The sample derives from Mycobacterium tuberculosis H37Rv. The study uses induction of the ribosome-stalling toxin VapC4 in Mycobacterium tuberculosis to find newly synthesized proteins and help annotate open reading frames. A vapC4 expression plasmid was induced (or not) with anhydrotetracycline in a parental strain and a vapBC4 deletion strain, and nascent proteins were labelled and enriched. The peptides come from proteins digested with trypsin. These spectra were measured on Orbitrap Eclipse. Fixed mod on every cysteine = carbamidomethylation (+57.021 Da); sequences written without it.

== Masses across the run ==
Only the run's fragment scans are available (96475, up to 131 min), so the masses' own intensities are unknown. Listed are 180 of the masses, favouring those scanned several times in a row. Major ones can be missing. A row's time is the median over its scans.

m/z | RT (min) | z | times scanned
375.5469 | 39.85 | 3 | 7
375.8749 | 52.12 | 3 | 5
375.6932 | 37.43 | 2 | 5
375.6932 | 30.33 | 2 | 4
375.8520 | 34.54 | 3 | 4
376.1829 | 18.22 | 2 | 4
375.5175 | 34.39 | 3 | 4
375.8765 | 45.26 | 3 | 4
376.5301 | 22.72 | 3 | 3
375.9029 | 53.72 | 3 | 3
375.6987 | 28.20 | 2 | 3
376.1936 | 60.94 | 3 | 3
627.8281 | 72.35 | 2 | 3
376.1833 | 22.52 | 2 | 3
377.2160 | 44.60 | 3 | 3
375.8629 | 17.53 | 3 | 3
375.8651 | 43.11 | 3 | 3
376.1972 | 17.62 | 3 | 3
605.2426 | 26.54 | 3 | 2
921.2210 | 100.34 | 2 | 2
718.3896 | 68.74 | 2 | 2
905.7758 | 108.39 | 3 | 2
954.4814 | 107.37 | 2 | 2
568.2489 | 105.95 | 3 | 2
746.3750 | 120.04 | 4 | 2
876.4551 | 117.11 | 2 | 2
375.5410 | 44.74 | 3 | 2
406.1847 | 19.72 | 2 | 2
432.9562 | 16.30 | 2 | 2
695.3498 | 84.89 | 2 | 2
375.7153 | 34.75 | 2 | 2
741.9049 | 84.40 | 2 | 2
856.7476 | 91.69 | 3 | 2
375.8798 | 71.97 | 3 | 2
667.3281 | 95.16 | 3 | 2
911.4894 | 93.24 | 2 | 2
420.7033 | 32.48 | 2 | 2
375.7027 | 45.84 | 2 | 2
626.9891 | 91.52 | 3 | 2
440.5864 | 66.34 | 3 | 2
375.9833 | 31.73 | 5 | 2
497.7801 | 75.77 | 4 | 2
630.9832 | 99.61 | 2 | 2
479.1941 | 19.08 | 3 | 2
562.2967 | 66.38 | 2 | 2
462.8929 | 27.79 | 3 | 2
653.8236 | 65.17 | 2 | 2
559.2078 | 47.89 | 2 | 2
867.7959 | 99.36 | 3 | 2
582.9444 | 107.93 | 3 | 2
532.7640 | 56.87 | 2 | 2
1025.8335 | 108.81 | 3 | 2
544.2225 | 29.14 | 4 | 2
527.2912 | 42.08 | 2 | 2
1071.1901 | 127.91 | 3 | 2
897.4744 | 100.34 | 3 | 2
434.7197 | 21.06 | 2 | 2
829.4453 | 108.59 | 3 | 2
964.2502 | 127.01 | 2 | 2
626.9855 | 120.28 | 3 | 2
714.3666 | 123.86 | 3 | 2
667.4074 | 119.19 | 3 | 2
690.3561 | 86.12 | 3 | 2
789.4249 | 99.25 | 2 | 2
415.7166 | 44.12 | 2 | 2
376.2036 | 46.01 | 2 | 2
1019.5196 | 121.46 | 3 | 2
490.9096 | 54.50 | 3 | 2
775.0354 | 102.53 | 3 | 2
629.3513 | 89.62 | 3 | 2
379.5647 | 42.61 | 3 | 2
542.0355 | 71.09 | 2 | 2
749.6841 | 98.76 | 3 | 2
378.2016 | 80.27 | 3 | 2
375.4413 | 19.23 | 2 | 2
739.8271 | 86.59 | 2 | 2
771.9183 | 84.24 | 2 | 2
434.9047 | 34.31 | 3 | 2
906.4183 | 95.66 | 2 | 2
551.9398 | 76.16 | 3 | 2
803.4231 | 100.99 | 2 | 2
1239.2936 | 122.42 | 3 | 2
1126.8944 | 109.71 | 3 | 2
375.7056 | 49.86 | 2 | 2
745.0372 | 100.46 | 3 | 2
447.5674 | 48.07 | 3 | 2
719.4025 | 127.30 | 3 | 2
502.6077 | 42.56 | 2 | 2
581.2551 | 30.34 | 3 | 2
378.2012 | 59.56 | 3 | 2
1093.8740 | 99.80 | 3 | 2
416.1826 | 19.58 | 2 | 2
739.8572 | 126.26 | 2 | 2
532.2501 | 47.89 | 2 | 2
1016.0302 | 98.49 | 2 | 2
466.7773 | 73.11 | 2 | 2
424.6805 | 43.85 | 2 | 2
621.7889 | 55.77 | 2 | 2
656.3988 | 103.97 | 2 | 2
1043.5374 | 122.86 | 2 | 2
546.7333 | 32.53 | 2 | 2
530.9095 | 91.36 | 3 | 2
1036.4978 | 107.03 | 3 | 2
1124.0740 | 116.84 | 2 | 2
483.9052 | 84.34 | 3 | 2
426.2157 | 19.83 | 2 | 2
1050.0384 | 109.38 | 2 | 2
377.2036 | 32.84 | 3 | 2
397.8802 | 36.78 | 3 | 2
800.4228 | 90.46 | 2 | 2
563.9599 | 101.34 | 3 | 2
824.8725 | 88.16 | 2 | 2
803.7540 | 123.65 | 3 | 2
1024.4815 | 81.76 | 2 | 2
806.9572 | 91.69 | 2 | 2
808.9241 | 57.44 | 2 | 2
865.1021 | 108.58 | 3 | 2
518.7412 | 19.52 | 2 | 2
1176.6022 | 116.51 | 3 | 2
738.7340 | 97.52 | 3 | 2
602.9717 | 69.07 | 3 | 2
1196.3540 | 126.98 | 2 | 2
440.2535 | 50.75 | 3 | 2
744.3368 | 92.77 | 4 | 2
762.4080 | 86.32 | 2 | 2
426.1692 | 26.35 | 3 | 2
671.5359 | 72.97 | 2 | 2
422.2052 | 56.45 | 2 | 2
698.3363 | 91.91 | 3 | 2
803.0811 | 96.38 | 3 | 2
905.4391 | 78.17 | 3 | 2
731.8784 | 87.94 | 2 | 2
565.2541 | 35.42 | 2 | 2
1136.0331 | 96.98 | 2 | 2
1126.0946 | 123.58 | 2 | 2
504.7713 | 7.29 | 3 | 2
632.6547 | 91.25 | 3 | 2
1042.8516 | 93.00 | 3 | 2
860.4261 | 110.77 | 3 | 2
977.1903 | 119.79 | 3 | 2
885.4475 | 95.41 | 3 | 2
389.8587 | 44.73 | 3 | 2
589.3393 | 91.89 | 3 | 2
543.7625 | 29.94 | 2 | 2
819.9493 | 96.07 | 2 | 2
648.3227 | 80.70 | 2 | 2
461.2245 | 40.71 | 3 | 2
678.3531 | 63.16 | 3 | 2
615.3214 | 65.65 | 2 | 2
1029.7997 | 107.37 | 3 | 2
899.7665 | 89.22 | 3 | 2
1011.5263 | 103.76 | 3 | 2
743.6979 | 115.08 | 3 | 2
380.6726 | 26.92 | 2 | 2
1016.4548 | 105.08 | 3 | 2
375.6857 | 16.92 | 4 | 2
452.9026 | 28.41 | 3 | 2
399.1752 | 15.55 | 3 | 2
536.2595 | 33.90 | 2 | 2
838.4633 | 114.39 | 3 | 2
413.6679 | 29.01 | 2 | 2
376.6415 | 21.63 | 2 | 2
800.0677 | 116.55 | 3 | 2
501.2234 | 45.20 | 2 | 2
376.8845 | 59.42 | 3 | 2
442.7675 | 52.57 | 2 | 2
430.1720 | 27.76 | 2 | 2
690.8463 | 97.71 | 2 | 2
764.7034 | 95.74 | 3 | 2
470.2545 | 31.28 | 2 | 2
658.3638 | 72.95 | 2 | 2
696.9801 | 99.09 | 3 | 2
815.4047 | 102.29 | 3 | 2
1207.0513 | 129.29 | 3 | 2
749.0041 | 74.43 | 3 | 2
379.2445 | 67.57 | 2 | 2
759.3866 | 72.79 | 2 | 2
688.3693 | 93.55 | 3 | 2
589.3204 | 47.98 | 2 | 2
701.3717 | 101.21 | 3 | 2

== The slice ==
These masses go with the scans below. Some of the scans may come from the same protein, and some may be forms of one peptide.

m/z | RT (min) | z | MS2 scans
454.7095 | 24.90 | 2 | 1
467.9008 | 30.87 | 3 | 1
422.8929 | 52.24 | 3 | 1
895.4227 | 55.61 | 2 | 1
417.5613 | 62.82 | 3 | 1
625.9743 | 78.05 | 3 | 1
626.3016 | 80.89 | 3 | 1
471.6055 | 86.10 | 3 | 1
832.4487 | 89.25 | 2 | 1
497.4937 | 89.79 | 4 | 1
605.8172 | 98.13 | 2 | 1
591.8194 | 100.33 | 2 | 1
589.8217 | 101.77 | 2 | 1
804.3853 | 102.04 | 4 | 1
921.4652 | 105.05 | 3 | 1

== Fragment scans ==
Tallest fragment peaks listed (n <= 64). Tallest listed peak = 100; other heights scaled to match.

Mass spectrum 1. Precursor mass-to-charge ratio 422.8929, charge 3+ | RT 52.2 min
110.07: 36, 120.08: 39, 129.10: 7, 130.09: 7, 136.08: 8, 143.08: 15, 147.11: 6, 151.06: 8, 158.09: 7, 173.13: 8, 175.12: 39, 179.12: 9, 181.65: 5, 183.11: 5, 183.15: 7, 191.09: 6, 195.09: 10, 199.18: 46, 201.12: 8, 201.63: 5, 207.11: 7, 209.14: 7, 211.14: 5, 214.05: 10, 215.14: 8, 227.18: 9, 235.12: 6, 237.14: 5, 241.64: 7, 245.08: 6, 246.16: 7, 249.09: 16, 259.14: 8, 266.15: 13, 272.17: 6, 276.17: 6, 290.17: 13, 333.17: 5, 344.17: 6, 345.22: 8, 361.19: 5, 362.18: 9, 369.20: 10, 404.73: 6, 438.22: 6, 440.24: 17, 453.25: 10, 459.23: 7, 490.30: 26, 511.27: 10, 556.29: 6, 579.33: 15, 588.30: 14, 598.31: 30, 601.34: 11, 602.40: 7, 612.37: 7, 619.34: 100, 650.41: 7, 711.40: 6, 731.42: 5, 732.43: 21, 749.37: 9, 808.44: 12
Call: TM[Oxidation]IPPLSAAGHR
Probability: 99%
Protein: Haloalkane dehalogenase 1 (dhmA1, P9WMS3)
Fragment annotation: 110.07 = imm. H, 158.09 = y1-NH3, 175.12 = y1, 249.09 = b2, 362.18 = b3, 369.20 = y3, 404.73 = y8 2+, 440.24 = y4, 453.25 = y9 2+, 459.23 = b4, 511.27 = y5, 556.29 = b5, 598.31 = y6, 711.40 = y7, 808.44 = y8

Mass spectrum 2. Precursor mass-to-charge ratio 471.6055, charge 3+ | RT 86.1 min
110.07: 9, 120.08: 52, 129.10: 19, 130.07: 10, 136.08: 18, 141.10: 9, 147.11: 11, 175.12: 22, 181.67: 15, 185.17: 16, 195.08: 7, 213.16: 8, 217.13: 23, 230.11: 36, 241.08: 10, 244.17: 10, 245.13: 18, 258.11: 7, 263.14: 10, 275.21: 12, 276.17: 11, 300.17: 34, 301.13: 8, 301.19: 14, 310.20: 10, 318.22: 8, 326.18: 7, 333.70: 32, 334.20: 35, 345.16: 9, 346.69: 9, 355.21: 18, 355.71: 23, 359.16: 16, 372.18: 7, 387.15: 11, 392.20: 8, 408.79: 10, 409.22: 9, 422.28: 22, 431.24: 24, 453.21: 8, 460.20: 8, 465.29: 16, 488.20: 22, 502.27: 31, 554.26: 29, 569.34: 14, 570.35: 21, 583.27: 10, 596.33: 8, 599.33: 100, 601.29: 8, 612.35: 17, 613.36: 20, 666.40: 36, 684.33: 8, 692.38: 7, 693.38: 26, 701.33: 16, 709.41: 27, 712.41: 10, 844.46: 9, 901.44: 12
Call: LVVANGFLPAAQGR
Probability: 90%
Protein: Haloalkane dehalogenase 1 (dhmA1, P9WMS3)
Fragment annotation: 120.08 = imm. F, 175.12 = y1, 185.17 = a2, 213.16 = b2, 300.17 = y6 2+, 431.24 = y4, 502.27 = y5, 599.33 = y6, 712.41 = y7

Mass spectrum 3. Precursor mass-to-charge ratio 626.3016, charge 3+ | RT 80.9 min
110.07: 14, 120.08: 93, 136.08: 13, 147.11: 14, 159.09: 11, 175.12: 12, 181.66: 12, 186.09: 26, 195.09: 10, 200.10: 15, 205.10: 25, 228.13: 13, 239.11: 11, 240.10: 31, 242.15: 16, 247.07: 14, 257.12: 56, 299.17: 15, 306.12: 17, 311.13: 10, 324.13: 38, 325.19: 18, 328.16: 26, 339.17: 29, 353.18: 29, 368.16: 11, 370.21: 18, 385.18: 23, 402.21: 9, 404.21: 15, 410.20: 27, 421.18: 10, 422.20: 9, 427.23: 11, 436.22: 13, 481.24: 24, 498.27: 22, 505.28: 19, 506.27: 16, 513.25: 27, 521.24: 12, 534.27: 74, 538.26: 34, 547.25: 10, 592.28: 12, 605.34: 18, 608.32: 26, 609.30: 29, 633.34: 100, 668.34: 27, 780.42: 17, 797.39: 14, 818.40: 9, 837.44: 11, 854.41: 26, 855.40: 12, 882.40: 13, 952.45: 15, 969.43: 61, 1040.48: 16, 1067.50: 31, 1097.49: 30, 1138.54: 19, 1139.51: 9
Call: HGEPIVFGAN[Deamidated]GEYCVVK
Probability: 98%
Protein: 2-oxoglutarate oxidoreductase subunit KorB (korB, O53181)
Fragment annotation: 110.07 = imm. H, 120.08 = imm. F, 136.08 = imm. Y, 147.11 = y1, 195.09 = b2, 205.10 = int FG, 306.12 = b3-H2O, 324.13 = b3, 421.18 = b4, 505.28 = y4, 506.27 = a5, 534.27 = b5, 605.34 = a6, 633.34 = b6, 668.34 = y5, 797.39 = y6, 854.41 = y7, 969.43 = y8, 1040.48 = y9, 1097.49 = y10

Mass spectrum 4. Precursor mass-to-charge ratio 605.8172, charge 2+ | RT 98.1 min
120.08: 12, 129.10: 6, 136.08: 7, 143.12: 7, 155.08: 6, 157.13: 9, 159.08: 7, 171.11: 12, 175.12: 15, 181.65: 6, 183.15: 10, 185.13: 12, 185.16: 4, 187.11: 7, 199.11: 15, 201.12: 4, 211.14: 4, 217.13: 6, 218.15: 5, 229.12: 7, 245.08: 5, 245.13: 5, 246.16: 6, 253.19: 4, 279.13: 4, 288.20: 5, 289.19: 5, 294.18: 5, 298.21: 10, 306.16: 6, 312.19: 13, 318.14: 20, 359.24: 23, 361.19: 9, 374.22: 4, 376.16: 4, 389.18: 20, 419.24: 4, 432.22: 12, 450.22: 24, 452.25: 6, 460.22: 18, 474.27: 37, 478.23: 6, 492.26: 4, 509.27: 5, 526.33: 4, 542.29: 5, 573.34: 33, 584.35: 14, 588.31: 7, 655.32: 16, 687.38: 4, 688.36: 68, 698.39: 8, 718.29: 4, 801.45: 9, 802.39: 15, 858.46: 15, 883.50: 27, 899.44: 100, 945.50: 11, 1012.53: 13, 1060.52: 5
Call: TPLPFYVW[Dioxidation]R
Probability: 90%
Protein: Haloalkane dehalogenase 1 (dhmA1, P9WMS3)
Fragment annotation: 120.08 = imm. F, 136.08 = imm. Y, 171.11 = a2, 175.12 = y1, 199.11 = b2, 294.18 = b3-H2O, 312.19 = b3, 376.16 = y2-NH3, 450.22 = y6 2+, 492.26 = y3, 655.32 = y4, 802.39 = y5, 899.44 = y6, 1012.53 = y7

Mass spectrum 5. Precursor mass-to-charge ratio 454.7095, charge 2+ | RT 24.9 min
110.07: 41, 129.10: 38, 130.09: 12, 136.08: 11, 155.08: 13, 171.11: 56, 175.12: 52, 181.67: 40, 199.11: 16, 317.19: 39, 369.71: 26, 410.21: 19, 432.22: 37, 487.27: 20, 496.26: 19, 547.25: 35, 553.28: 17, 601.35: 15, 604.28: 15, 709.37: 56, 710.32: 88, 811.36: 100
Call: PTYDDAAR
Probability: 99%
Protein: 2-oxoglutarate oxidoreductase subunit KorB (korB, O53181)
Fragment annotation: 136.08 = imm. Y, 171.11 = a2, 175.12 = y1, 199.11 = b2, 317.19 = y3, 432.22 = y4, 547.25 = y5, 710.32 = y6, 811.36 = y7

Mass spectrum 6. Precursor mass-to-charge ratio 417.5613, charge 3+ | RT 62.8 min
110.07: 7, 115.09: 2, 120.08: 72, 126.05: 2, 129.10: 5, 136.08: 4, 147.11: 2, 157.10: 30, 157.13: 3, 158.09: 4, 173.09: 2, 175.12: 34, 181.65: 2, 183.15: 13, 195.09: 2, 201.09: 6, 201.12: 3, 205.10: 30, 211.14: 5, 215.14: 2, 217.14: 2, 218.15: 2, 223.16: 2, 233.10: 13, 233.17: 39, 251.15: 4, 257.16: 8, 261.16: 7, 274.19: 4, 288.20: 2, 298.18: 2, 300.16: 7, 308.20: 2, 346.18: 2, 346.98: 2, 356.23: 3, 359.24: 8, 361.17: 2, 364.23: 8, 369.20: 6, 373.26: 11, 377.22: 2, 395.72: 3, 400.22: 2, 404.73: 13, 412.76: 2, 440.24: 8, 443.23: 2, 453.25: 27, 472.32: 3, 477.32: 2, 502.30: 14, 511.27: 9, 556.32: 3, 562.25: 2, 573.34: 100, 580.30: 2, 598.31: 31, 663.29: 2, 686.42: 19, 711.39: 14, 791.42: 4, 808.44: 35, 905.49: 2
Against scan 1, the neutral mass is about 15.99 Da lighter. Recurring here: scan 1's y3, y4, y5, y6, y7, y8, y8 2+ and y9 2+. Shifted by that mass: scan 1's b2 to 233.10, b3 to 346.18, b4 to 443.23.
Call: TMIPPLSAAGHR
Probability: 99%
Protein: Haloalkane dehalogenase 1 (dhmA1, P9WMS3)
Fragment annotation: 110.07 = imm. H, 158.09 = y1-NH3, 175.12 = y1, 205.10 = a2, 233.10 = b2, 298.18 = int PLS, 346.18 = b3, 369.20 = y3, 395.72 = y8-H2O 2+, 404.73 = y8 2+, 440.24 = y4, 443.23 = b4, 453.25 = y9 2+, 511.27 = y5, 580.30 = y6-H2O, 598.31 = y6, 711.39 = y7, 791.42 = y8-NH3, 808.44 = y8, 905.49 = y9
Probable second peptide in the scan: FLAEVVR [z=2] - 261.16 = b2, 274.19 = y2, 373.26 = y3, 502.30 = y4, 573.34 = y5, 686.42 = y6

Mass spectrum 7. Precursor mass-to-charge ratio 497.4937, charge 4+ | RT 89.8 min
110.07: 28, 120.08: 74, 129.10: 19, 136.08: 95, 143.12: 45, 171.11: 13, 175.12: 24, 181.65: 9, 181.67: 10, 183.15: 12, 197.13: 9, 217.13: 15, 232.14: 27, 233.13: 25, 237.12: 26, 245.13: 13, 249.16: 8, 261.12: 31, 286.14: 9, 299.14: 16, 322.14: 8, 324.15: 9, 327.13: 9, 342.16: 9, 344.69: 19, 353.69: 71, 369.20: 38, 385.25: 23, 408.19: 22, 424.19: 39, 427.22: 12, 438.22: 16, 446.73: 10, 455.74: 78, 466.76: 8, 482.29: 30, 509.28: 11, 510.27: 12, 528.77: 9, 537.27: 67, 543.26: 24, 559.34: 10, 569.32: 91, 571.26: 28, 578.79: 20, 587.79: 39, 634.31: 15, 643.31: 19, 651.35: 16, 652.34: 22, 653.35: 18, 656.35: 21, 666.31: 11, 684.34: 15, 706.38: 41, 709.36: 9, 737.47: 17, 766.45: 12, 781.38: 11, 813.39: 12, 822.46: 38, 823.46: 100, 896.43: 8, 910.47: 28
Call: FPYYLETYGFHSIHGR
Probability: 98%
Protein: 2-oxoglutarate oxidoreductase subunit KorB (korB, O53181)
Fragment annotation: 110.07 = imm. H, 120.08 = imm. F, 136.08 = imm. Y, 175.12 = y1, 217.13 = a2, 232.14 = y2, 233.13 = int PY-CO, 245.13 = b2, 261.12 = int PY, 299.14 = int YY-CO, 322.14 = int TYG, 327.13 = int YY, 342.16 = int GFH, 344.69 = y6-H2O 2+, 353.69 = y6 2+, 369.20 = y3, 408.19 = b3, 424.19 = int PYY, 427.22 = y7 2+, 446.73 = y8-H2O 2+, 455.74 = y8 2+, 482.29 = y4, 537.27 = y9 2+, 543.26 = a4, 569.32 = y5, 571.26 = b4, 578.79 = y10-H2O 2+, 587.79 = y10 2+, 643.31 = y11-H2O 2+, 656.35 = a5, 666.31 = int PYYLE, 684.34 = b5, 706.38 = y6, 781.38 = y13-H2O 2+, 813.39 = b6, 910.47 = y8

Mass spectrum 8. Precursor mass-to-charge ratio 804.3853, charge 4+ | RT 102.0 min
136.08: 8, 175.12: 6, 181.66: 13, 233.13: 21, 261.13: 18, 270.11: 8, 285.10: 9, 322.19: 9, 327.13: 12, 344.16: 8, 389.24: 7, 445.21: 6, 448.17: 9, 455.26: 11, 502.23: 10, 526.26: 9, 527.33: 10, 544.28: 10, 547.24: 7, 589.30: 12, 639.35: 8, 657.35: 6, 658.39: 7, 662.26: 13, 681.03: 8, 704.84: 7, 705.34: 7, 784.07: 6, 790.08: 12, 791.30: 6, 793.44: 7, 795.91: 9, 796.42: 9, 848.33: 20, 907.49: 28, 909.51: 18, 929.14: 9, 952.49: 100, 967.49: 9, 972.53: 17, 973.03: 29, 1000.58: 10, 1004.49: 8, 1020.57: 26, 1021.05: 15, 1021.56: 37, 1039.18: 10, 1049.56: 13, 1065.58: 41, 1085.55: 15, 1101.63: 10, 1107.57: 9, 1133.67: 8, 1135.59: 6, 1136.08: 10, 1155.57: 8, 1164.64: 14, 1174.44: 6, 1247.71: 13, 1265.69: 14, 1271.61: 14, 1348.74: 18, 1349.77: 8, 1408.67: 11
Call: M[Oxidation]HYVDEGPGDGPPIVLLHGEPTWSYLYR
Probability: 99%
Protein: Haloalkane dehalogenase 1 (dhmA1, P9WMS3)
Fragment annotation: 136.08 = imm. Y, 175.12 = y1, 270.11 = int PGD, 285.10 = b2, 327.13 = int GPGD, 448.17 = b3, 547.24 = b4, 662.26 = b5, 681.03 = y17 3+, 704.84 = y11 2+, 705.34 = y11 2+ isotope, 791.30 = b6, 848.33 = b7, 972.53 = y16 2+, 973.03 = y16 2+ isotope, 1021.05 = y17 2+, 1049.56 = y18 2+, 1085.55 = y8, 1135.59 = y20 2+, 1136.08 = y20 2+ isotope, 1174.44 = b11, 1271.61 = y10, 1408.67 = y11

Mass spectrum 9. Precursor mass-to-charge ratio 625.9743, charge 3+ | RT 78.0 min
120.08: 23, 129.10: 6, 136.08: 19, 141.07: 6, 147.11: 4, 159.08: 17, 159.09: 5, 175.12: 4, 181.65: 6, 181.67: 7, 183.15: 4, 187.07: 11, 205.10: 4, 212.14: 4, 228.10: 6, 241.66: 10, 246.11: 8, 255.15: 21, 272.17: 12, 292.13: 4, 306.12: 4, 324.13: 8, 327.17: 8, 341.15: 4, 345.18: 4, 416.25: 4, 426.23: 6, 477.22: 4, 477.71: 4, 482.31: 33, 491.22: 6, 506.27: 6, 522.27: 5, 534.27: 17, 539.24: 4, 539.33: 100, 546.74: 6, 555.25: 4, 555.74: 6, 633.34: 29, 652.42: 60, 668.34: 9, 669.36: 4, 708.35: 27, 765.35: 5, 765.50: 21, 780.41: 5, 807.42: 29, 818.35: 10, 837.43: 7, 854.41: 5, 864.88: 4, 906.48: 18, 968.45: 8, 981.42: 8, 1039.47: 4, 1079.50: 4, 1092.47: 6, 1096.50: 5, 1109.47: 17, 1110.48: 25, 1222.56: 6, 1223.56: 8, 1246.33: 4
Compared with scan 3, this peptide measures about 0.98 Da lighter. Shared peaks include scan 3's b3, b5, b6, y1, y5 and y7. Shifted by that mass: scan 3's y8 to 968.45, y10 to 1096.50.
Call: HGEPIVFGANGEYCVVK
Probability: 99%
Protein: 2-oxoglutarate oxidoreductase subunit KorB (korB, O53181)
Fragment annotation: 120.08 = imm. F, 129.10 = y1-H2O, 136.08 = imm. Y, 147.11 = y1, 306.12 = b3-H2O, 324.13 = b3, 506.27 = a5, 534.27 = b5, 633.34 = b6, 668.34 = y5, 780.41 = b7, 837.43 = b8, 854.41 = y7, 968.45 = y8, 1096.50 = y10
Probable second peptide in the scan: GEGTTKEDYQILGPLPR [z=3] - 175.12 = y1, 187.07 = b2, 272.17 = y2, 482.31 = y4, 539.33 = y5, 652.42 = y6, 765.50 = y7, 818.35 = b8, 981.42 = b9, 1109.47 = b10, 1222.56 = b11

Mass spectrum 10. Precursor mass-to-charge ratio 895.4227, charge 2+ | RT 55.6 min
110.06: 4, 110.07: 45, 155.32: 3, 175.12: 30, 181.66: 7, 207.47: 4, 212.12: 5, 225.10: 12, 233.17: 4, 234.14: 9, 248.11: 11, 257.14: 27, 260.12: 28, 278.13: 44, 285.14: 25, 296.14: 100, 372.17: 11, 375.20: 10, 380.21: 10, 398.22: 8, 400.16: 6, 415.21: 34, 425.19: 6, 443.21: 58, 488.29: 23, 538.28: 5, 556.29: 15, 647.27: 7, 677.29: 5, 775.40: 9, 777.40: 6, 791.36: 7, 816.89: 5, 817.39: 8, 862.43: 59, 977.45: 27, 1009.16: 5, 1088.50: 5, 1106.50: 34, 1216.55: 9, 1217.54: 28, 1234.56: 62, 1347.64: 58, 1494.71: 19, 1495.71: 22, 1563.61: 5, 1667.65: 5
Call: ASHFIQEDSGTELAER
Probability: 99%
Protein: Haloalkane dehalogenase 1 (dhmA1, P9WMS3)
Fragment annotation: 110.07 = imm. H, 175.12 = y1, 225.10 = int SH, 257.14 = int HF-CO, 278.13 = b3-H2O, 285.14 = int HF, 296.14 = b3, 372.17 = int SHF, 375.20 = y3, 398.22 = int HFI, 415.21 = a4, 425.19 = b4-H2O, 443.21 = b4, 488.29 = y4, 538.28 = b5-H2O, 556.29 = b5, 775.40 = y7, 862.43 = y8, 977.45 = y9, 1088.50 = y10-H2O, 1106.50 = y10, 1216.55 = y11-H2O, 1217.54 = y11-NH3, 1234.56 = y11, 1347.64 = y12, 1494.71 = y13, 1495.71 = y13 isotope

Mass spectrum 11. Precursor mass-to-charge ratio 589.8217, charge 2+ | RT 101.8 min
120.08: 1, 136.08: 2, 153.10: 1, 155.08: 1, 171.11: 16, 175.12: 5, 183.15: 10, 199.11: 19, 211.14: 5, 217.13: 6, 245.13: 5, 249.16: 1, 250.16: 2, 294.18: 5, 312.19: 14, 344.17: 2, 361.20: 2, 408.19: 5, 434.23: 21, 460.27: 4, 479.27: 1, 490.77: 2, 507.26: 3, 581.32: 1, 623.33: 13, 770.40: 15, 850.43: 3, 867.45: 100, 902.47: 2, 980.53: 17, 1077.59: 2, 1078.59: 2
Compared with scan 4, the neutral mass is about 31.99 Da lighter. The peaks in common include scan 4's b2, b3 and y1. Shifted by that mass, divided by the ion's charge: that scan's y3 to 460.27, y4 to 623.33, y5 to 770.40, y6 to 867.45, y6 2+ to 434.23.
Call: TPLPFYVWR
Probability: 99%
Protein: Haloalkane dehalogenase 1 (dhmA1, P9WMS3)
Fragment annotation: 120.08 = imm. F, 136.08 = imm. Y, 171.11 = a2, 175.12 = y1, 183.15 = int PL-CO, 199.11 = b2, 211.14 = int PL, 217.13 = int PF-CO, 245.13 = int PF, 294.18 = b3-H2O, 312.19 = b3, 344.17 = y2-NH3, 361.20 = y2, 408.19 = int PFY, 434.23 = y6 2+, 460.27 = y3, 490.77 = y7 2+, 507.26 = int PFYV, 623.33 = y4, 770.40 = y5, 850.43 = y6-NH3, 867.45 = y6, 980.53 = y7, 1077.59 = y8, 1078.59 = y8 isotope

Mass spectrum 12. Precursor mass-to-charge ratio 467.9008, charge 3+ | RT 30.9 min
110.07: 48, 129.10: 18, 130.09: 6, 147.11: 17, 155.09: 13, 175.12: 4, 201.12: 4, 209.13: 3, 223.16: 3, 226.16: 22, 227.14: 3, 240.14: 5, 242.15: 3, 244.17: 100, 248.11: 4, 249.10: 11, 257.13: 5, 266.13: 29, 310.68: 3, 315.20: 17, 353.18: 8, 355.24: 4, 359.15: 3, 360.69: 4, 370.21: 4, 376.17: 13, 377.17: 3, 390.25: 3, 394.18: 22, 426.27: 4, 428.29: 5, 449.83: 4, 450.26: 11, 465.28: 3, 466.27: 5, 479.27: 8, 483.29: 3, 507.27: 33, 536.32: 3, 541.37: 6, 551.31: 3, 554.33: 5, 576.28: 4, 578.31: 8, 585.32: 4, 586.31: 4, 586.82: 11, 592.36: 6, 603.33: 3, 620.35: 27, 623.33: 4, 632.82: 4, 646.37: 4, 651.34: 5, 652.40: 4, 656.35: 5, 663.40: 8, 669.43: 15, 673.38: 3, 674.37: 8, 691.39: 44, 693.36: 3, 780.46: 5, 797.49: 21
Call: HISRPTYDDAAR
Probability: 90%
Protein: 2-oxoglutarate oxidoreductase subunit KorB (korB, O53181)
Fragment annotation: 110.07 = imm. H, 175.12 = y1, 223.16 = a2, 576.28 = y10 2+, 632.82 = y11 2+, 674.37 = b6-H2O
Probable second peptide in the scan: HQQILAPK [z=2] - 147.11 = y1, 244.17 = y2, 266.13 = b2, 315.20 = y3, 394.18 = b3, 428.29 = y4, 507.27 = b4, 541.37 = y5, 620.35 = b5, 669.43 = y6, 691.39 = b6, 797.49 = y7

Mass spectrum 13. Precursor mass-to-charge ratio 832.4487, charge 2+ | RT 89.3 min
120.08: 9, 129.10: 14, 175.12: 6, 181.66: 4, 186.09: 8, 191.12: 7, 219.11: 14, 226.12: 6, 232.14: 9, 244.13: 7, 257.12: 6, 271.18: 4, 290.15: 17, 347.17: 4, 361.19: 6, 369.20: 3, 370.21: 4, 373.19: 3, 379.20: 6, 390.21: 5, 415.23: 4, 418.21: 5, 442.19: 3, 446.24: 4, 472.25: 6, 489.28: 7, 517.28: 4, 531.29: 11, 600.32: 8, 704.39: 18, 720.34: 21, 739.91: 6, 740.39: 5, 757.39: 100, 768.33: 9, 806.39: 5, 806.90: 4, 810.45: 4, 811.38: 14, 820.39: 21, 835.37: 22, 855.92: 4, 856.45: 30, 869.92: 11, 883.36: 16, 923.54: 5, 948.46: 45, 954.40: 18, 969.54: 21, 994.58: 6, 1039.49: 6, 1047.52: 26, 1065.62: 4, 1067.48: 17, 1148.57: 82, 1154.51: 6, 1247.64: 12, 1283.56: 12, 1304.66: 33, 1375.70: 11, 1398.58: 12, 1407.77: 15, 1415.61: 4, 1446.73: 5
Call: NAAPSGTAALQSLLHGR
Probability: 90%
Protein: 2-oxoglutarate oxidoreductase subunit KorB (korB, O53181)
Fragment annotation: 175.12 = y1, 186.09 = b2, 232.14 = y2, 257.12 = b3, 369.20 = y3, 489.28 = y9-NH3 2+, 704.39 = y14 2+, 739.91 = y15 2+, 810.45 = y7, 923.54 = y8, 994.58 = y9, 1065.62 = y10, 1407.77 = y14
Probable second peptide in the scan: FAAAGVTVIDNSSAWR [z=2] - 219.11 = b2, 290.15 = b3, 361.19 = b4, 418.21 = b5, 517.28 = b6, 720.34 = y6, 835.37 = y7, 948.46 = y8, 1047.52 = y9, 1148.57 = y10, 1247.64 = y11, 1304.66 = y12, 1375.70 = y13, 1446.73 = y14

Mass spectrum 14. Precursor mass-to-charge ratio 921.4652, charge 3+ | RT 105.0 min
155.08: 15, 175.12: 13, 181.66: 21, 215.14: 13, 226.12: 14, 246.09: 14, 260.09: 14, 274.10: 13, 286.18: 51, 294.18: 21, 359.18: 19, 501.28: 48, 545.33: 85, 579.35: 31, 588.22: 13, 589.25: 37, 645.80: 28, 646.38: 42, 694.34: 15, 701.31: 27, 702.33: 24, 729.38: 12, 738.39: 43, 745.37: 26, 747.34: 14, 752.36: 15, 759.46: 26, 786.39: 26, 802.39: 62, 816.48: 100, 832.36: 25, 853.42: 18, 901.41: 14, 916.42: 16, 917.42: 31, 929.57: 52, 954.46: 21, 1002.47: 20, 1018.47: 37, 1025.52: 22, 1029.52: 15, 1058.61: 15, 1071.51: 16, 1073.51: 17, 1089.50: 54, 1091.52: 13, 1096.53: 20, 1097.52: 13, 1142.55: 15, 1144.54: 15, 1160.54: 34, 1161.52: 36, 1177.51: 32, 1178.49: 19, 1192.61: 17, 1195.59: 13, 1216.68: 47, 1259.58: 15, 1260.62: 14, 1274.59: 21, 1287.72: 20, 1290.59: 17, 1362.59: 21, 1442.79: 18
Call: SGDEAQLMTGVTGDLAGTELGLTPSLTK
Probability: 99%
Protein: 2-oxoglutarate oxidoreductase subunit KorB (korB, O53181)
Fragment annotation: 260.09 = b3, 274.10 = int TGD, 545.33 = y5, 588.22 = b6, 646.38 = y6, 701.31 = b7, 759.46 = y7, 816.48 = y8, 832.36 = b8, 929.57 = y9, 1058.61 = y10, 1089.50 = b11, 1216.68 = y12, 1287.72 = y13, 1362.59 = b14
Probable second peptide in the scan: NMITGAAQM[Oxidation]DGAILVVAATDGPM[Oxidation]PQTR [z=3] - 175.12 = y1, 246.09 = b2, 359.18 = b3, 501.28 = y4, 745.37 = y6, 802.39 = y7, 917.42 = y8, 1018.47 = y9, 1160.54 = y11, 1290.59 = b13

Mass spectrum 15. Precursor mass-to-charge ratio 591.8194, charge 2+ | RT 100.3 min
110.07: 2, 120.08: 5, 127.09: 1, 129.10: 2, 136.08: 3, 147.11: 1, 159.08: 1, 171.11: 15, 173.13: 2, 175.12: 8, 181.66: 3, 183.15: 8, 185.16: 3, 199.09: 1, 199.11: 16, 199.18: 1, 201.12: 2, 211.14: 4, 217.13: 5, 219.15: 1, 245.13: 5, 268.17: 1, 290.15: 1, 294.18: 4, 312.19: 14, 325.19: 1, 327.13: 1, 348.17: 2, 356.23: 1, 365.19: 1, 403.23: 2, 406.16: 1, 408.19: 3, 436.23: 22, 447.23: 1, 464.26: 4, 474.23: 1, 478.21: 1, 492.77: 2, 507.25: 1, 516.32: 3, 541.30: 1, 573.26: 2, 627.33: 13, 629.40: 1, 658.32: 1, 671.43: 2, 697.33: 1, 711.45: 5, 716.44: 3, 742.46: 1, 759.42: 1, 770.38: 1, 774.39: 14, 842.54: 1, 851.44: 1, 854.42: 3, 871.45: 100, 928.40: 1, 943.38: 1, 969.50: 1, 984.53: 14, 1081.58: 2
Compared with scan 11, this peptide measures about 4.00 Da heavier. Shared peaks include scan 11's b2, b3 and y1. Shifted by that mass: that scan's y2 to 365.19, y3 to 464.26, y4 to 627.33, y5 to 774.39, y6 to 871.45.
Call: TPLPFYVW[Trp->Kynurenin]R
Probability: 90%
Protein: Haloalkane dehalogenase 1 (dhmA1, P9WMS3)
Fragment annotation: 120.08 = imm. F, 136.08 = imm. Y, 171.11 = a2, 175.12 = y1, 183.15 = int PL-CO, 199.11 = b2, 211.14 = int PL, 217.13 = int PF-CO, 245.13 = int PF, 294.18 = b3-H2O, 312.19 = b3, 348.17 = y2-NH3, 365.19 = y2, 408.19 = int PFY, 436.23 = y6 2+, 447.23 = y3-NH3, 464.26 = y3, 492.77 = y7 2+, 541.30 = y8 2+, 627.33 = y4, 774.39 = y5, 854.42 = y6-NH3, 871.45 = y6, 984.53 = y7, 1081.58 = y8

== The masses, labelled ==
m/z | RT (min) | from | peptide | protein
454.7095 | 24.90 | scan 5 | PTYDDAAR | korB
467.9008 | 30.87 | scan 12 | HISRPTYDDAAR | korB
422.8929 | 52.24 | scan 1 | TM[Oxidation]IPPLSAAGHR | dhmA1
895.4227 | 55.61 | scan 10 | ASHFIQEDSGTELAER | dhmA1
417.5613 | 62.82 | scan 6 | TMIPPLSAAGHR | dhmA1
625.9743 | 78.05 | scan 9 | HGEPIVFGANGEYCVVK | korB
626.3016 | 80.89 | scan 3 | HGEPIVFGAN[Deamidated]GEYCVVK | korB
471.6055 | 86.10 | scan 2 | LVVANGFLPAAQGR | dhmA1
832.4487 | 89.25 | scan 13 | NAAPSGTAALQSLLHGR | korB
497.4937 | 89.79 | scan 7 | FPYYLETYGFHSIHGR | korB
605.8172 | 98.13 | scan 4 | TPLPFYVW[Dioxidation]R | dhmA1
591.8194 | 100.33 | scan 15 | TPLPFYVW[Trp->Kynurenin]R | dhmA1
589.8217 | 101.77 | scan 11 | TPLPFYVWR | dhmA1
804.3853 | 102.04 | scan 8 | M[Oxidation]HYVDEGPGDGPPIVLLHGEPTWSYLYR | dhmA1
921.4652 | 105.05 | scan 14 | SGDEAQLMTGVTGDLAGTELGLTPSLTK | korB

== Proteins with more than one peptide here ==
- Scans 1, 2, 4, 6, 8, 10, 11 and 15: 5 peptides of Haloalkane dehalogenase 1 (dhmA1, P9WMS3). These scans cover residues 36-75, 143-165 and 277-292 of its 300 residues.
- Scans 3, 5, 7, 9, 12, 13 and 14: 6 peptides of 2-oxoglutarate oxidoreductase subunit KorB (korB, O53181). These scans cover residues 4-31, 94-109, 264-280, 332-343 and 351-367 of its 373 residues.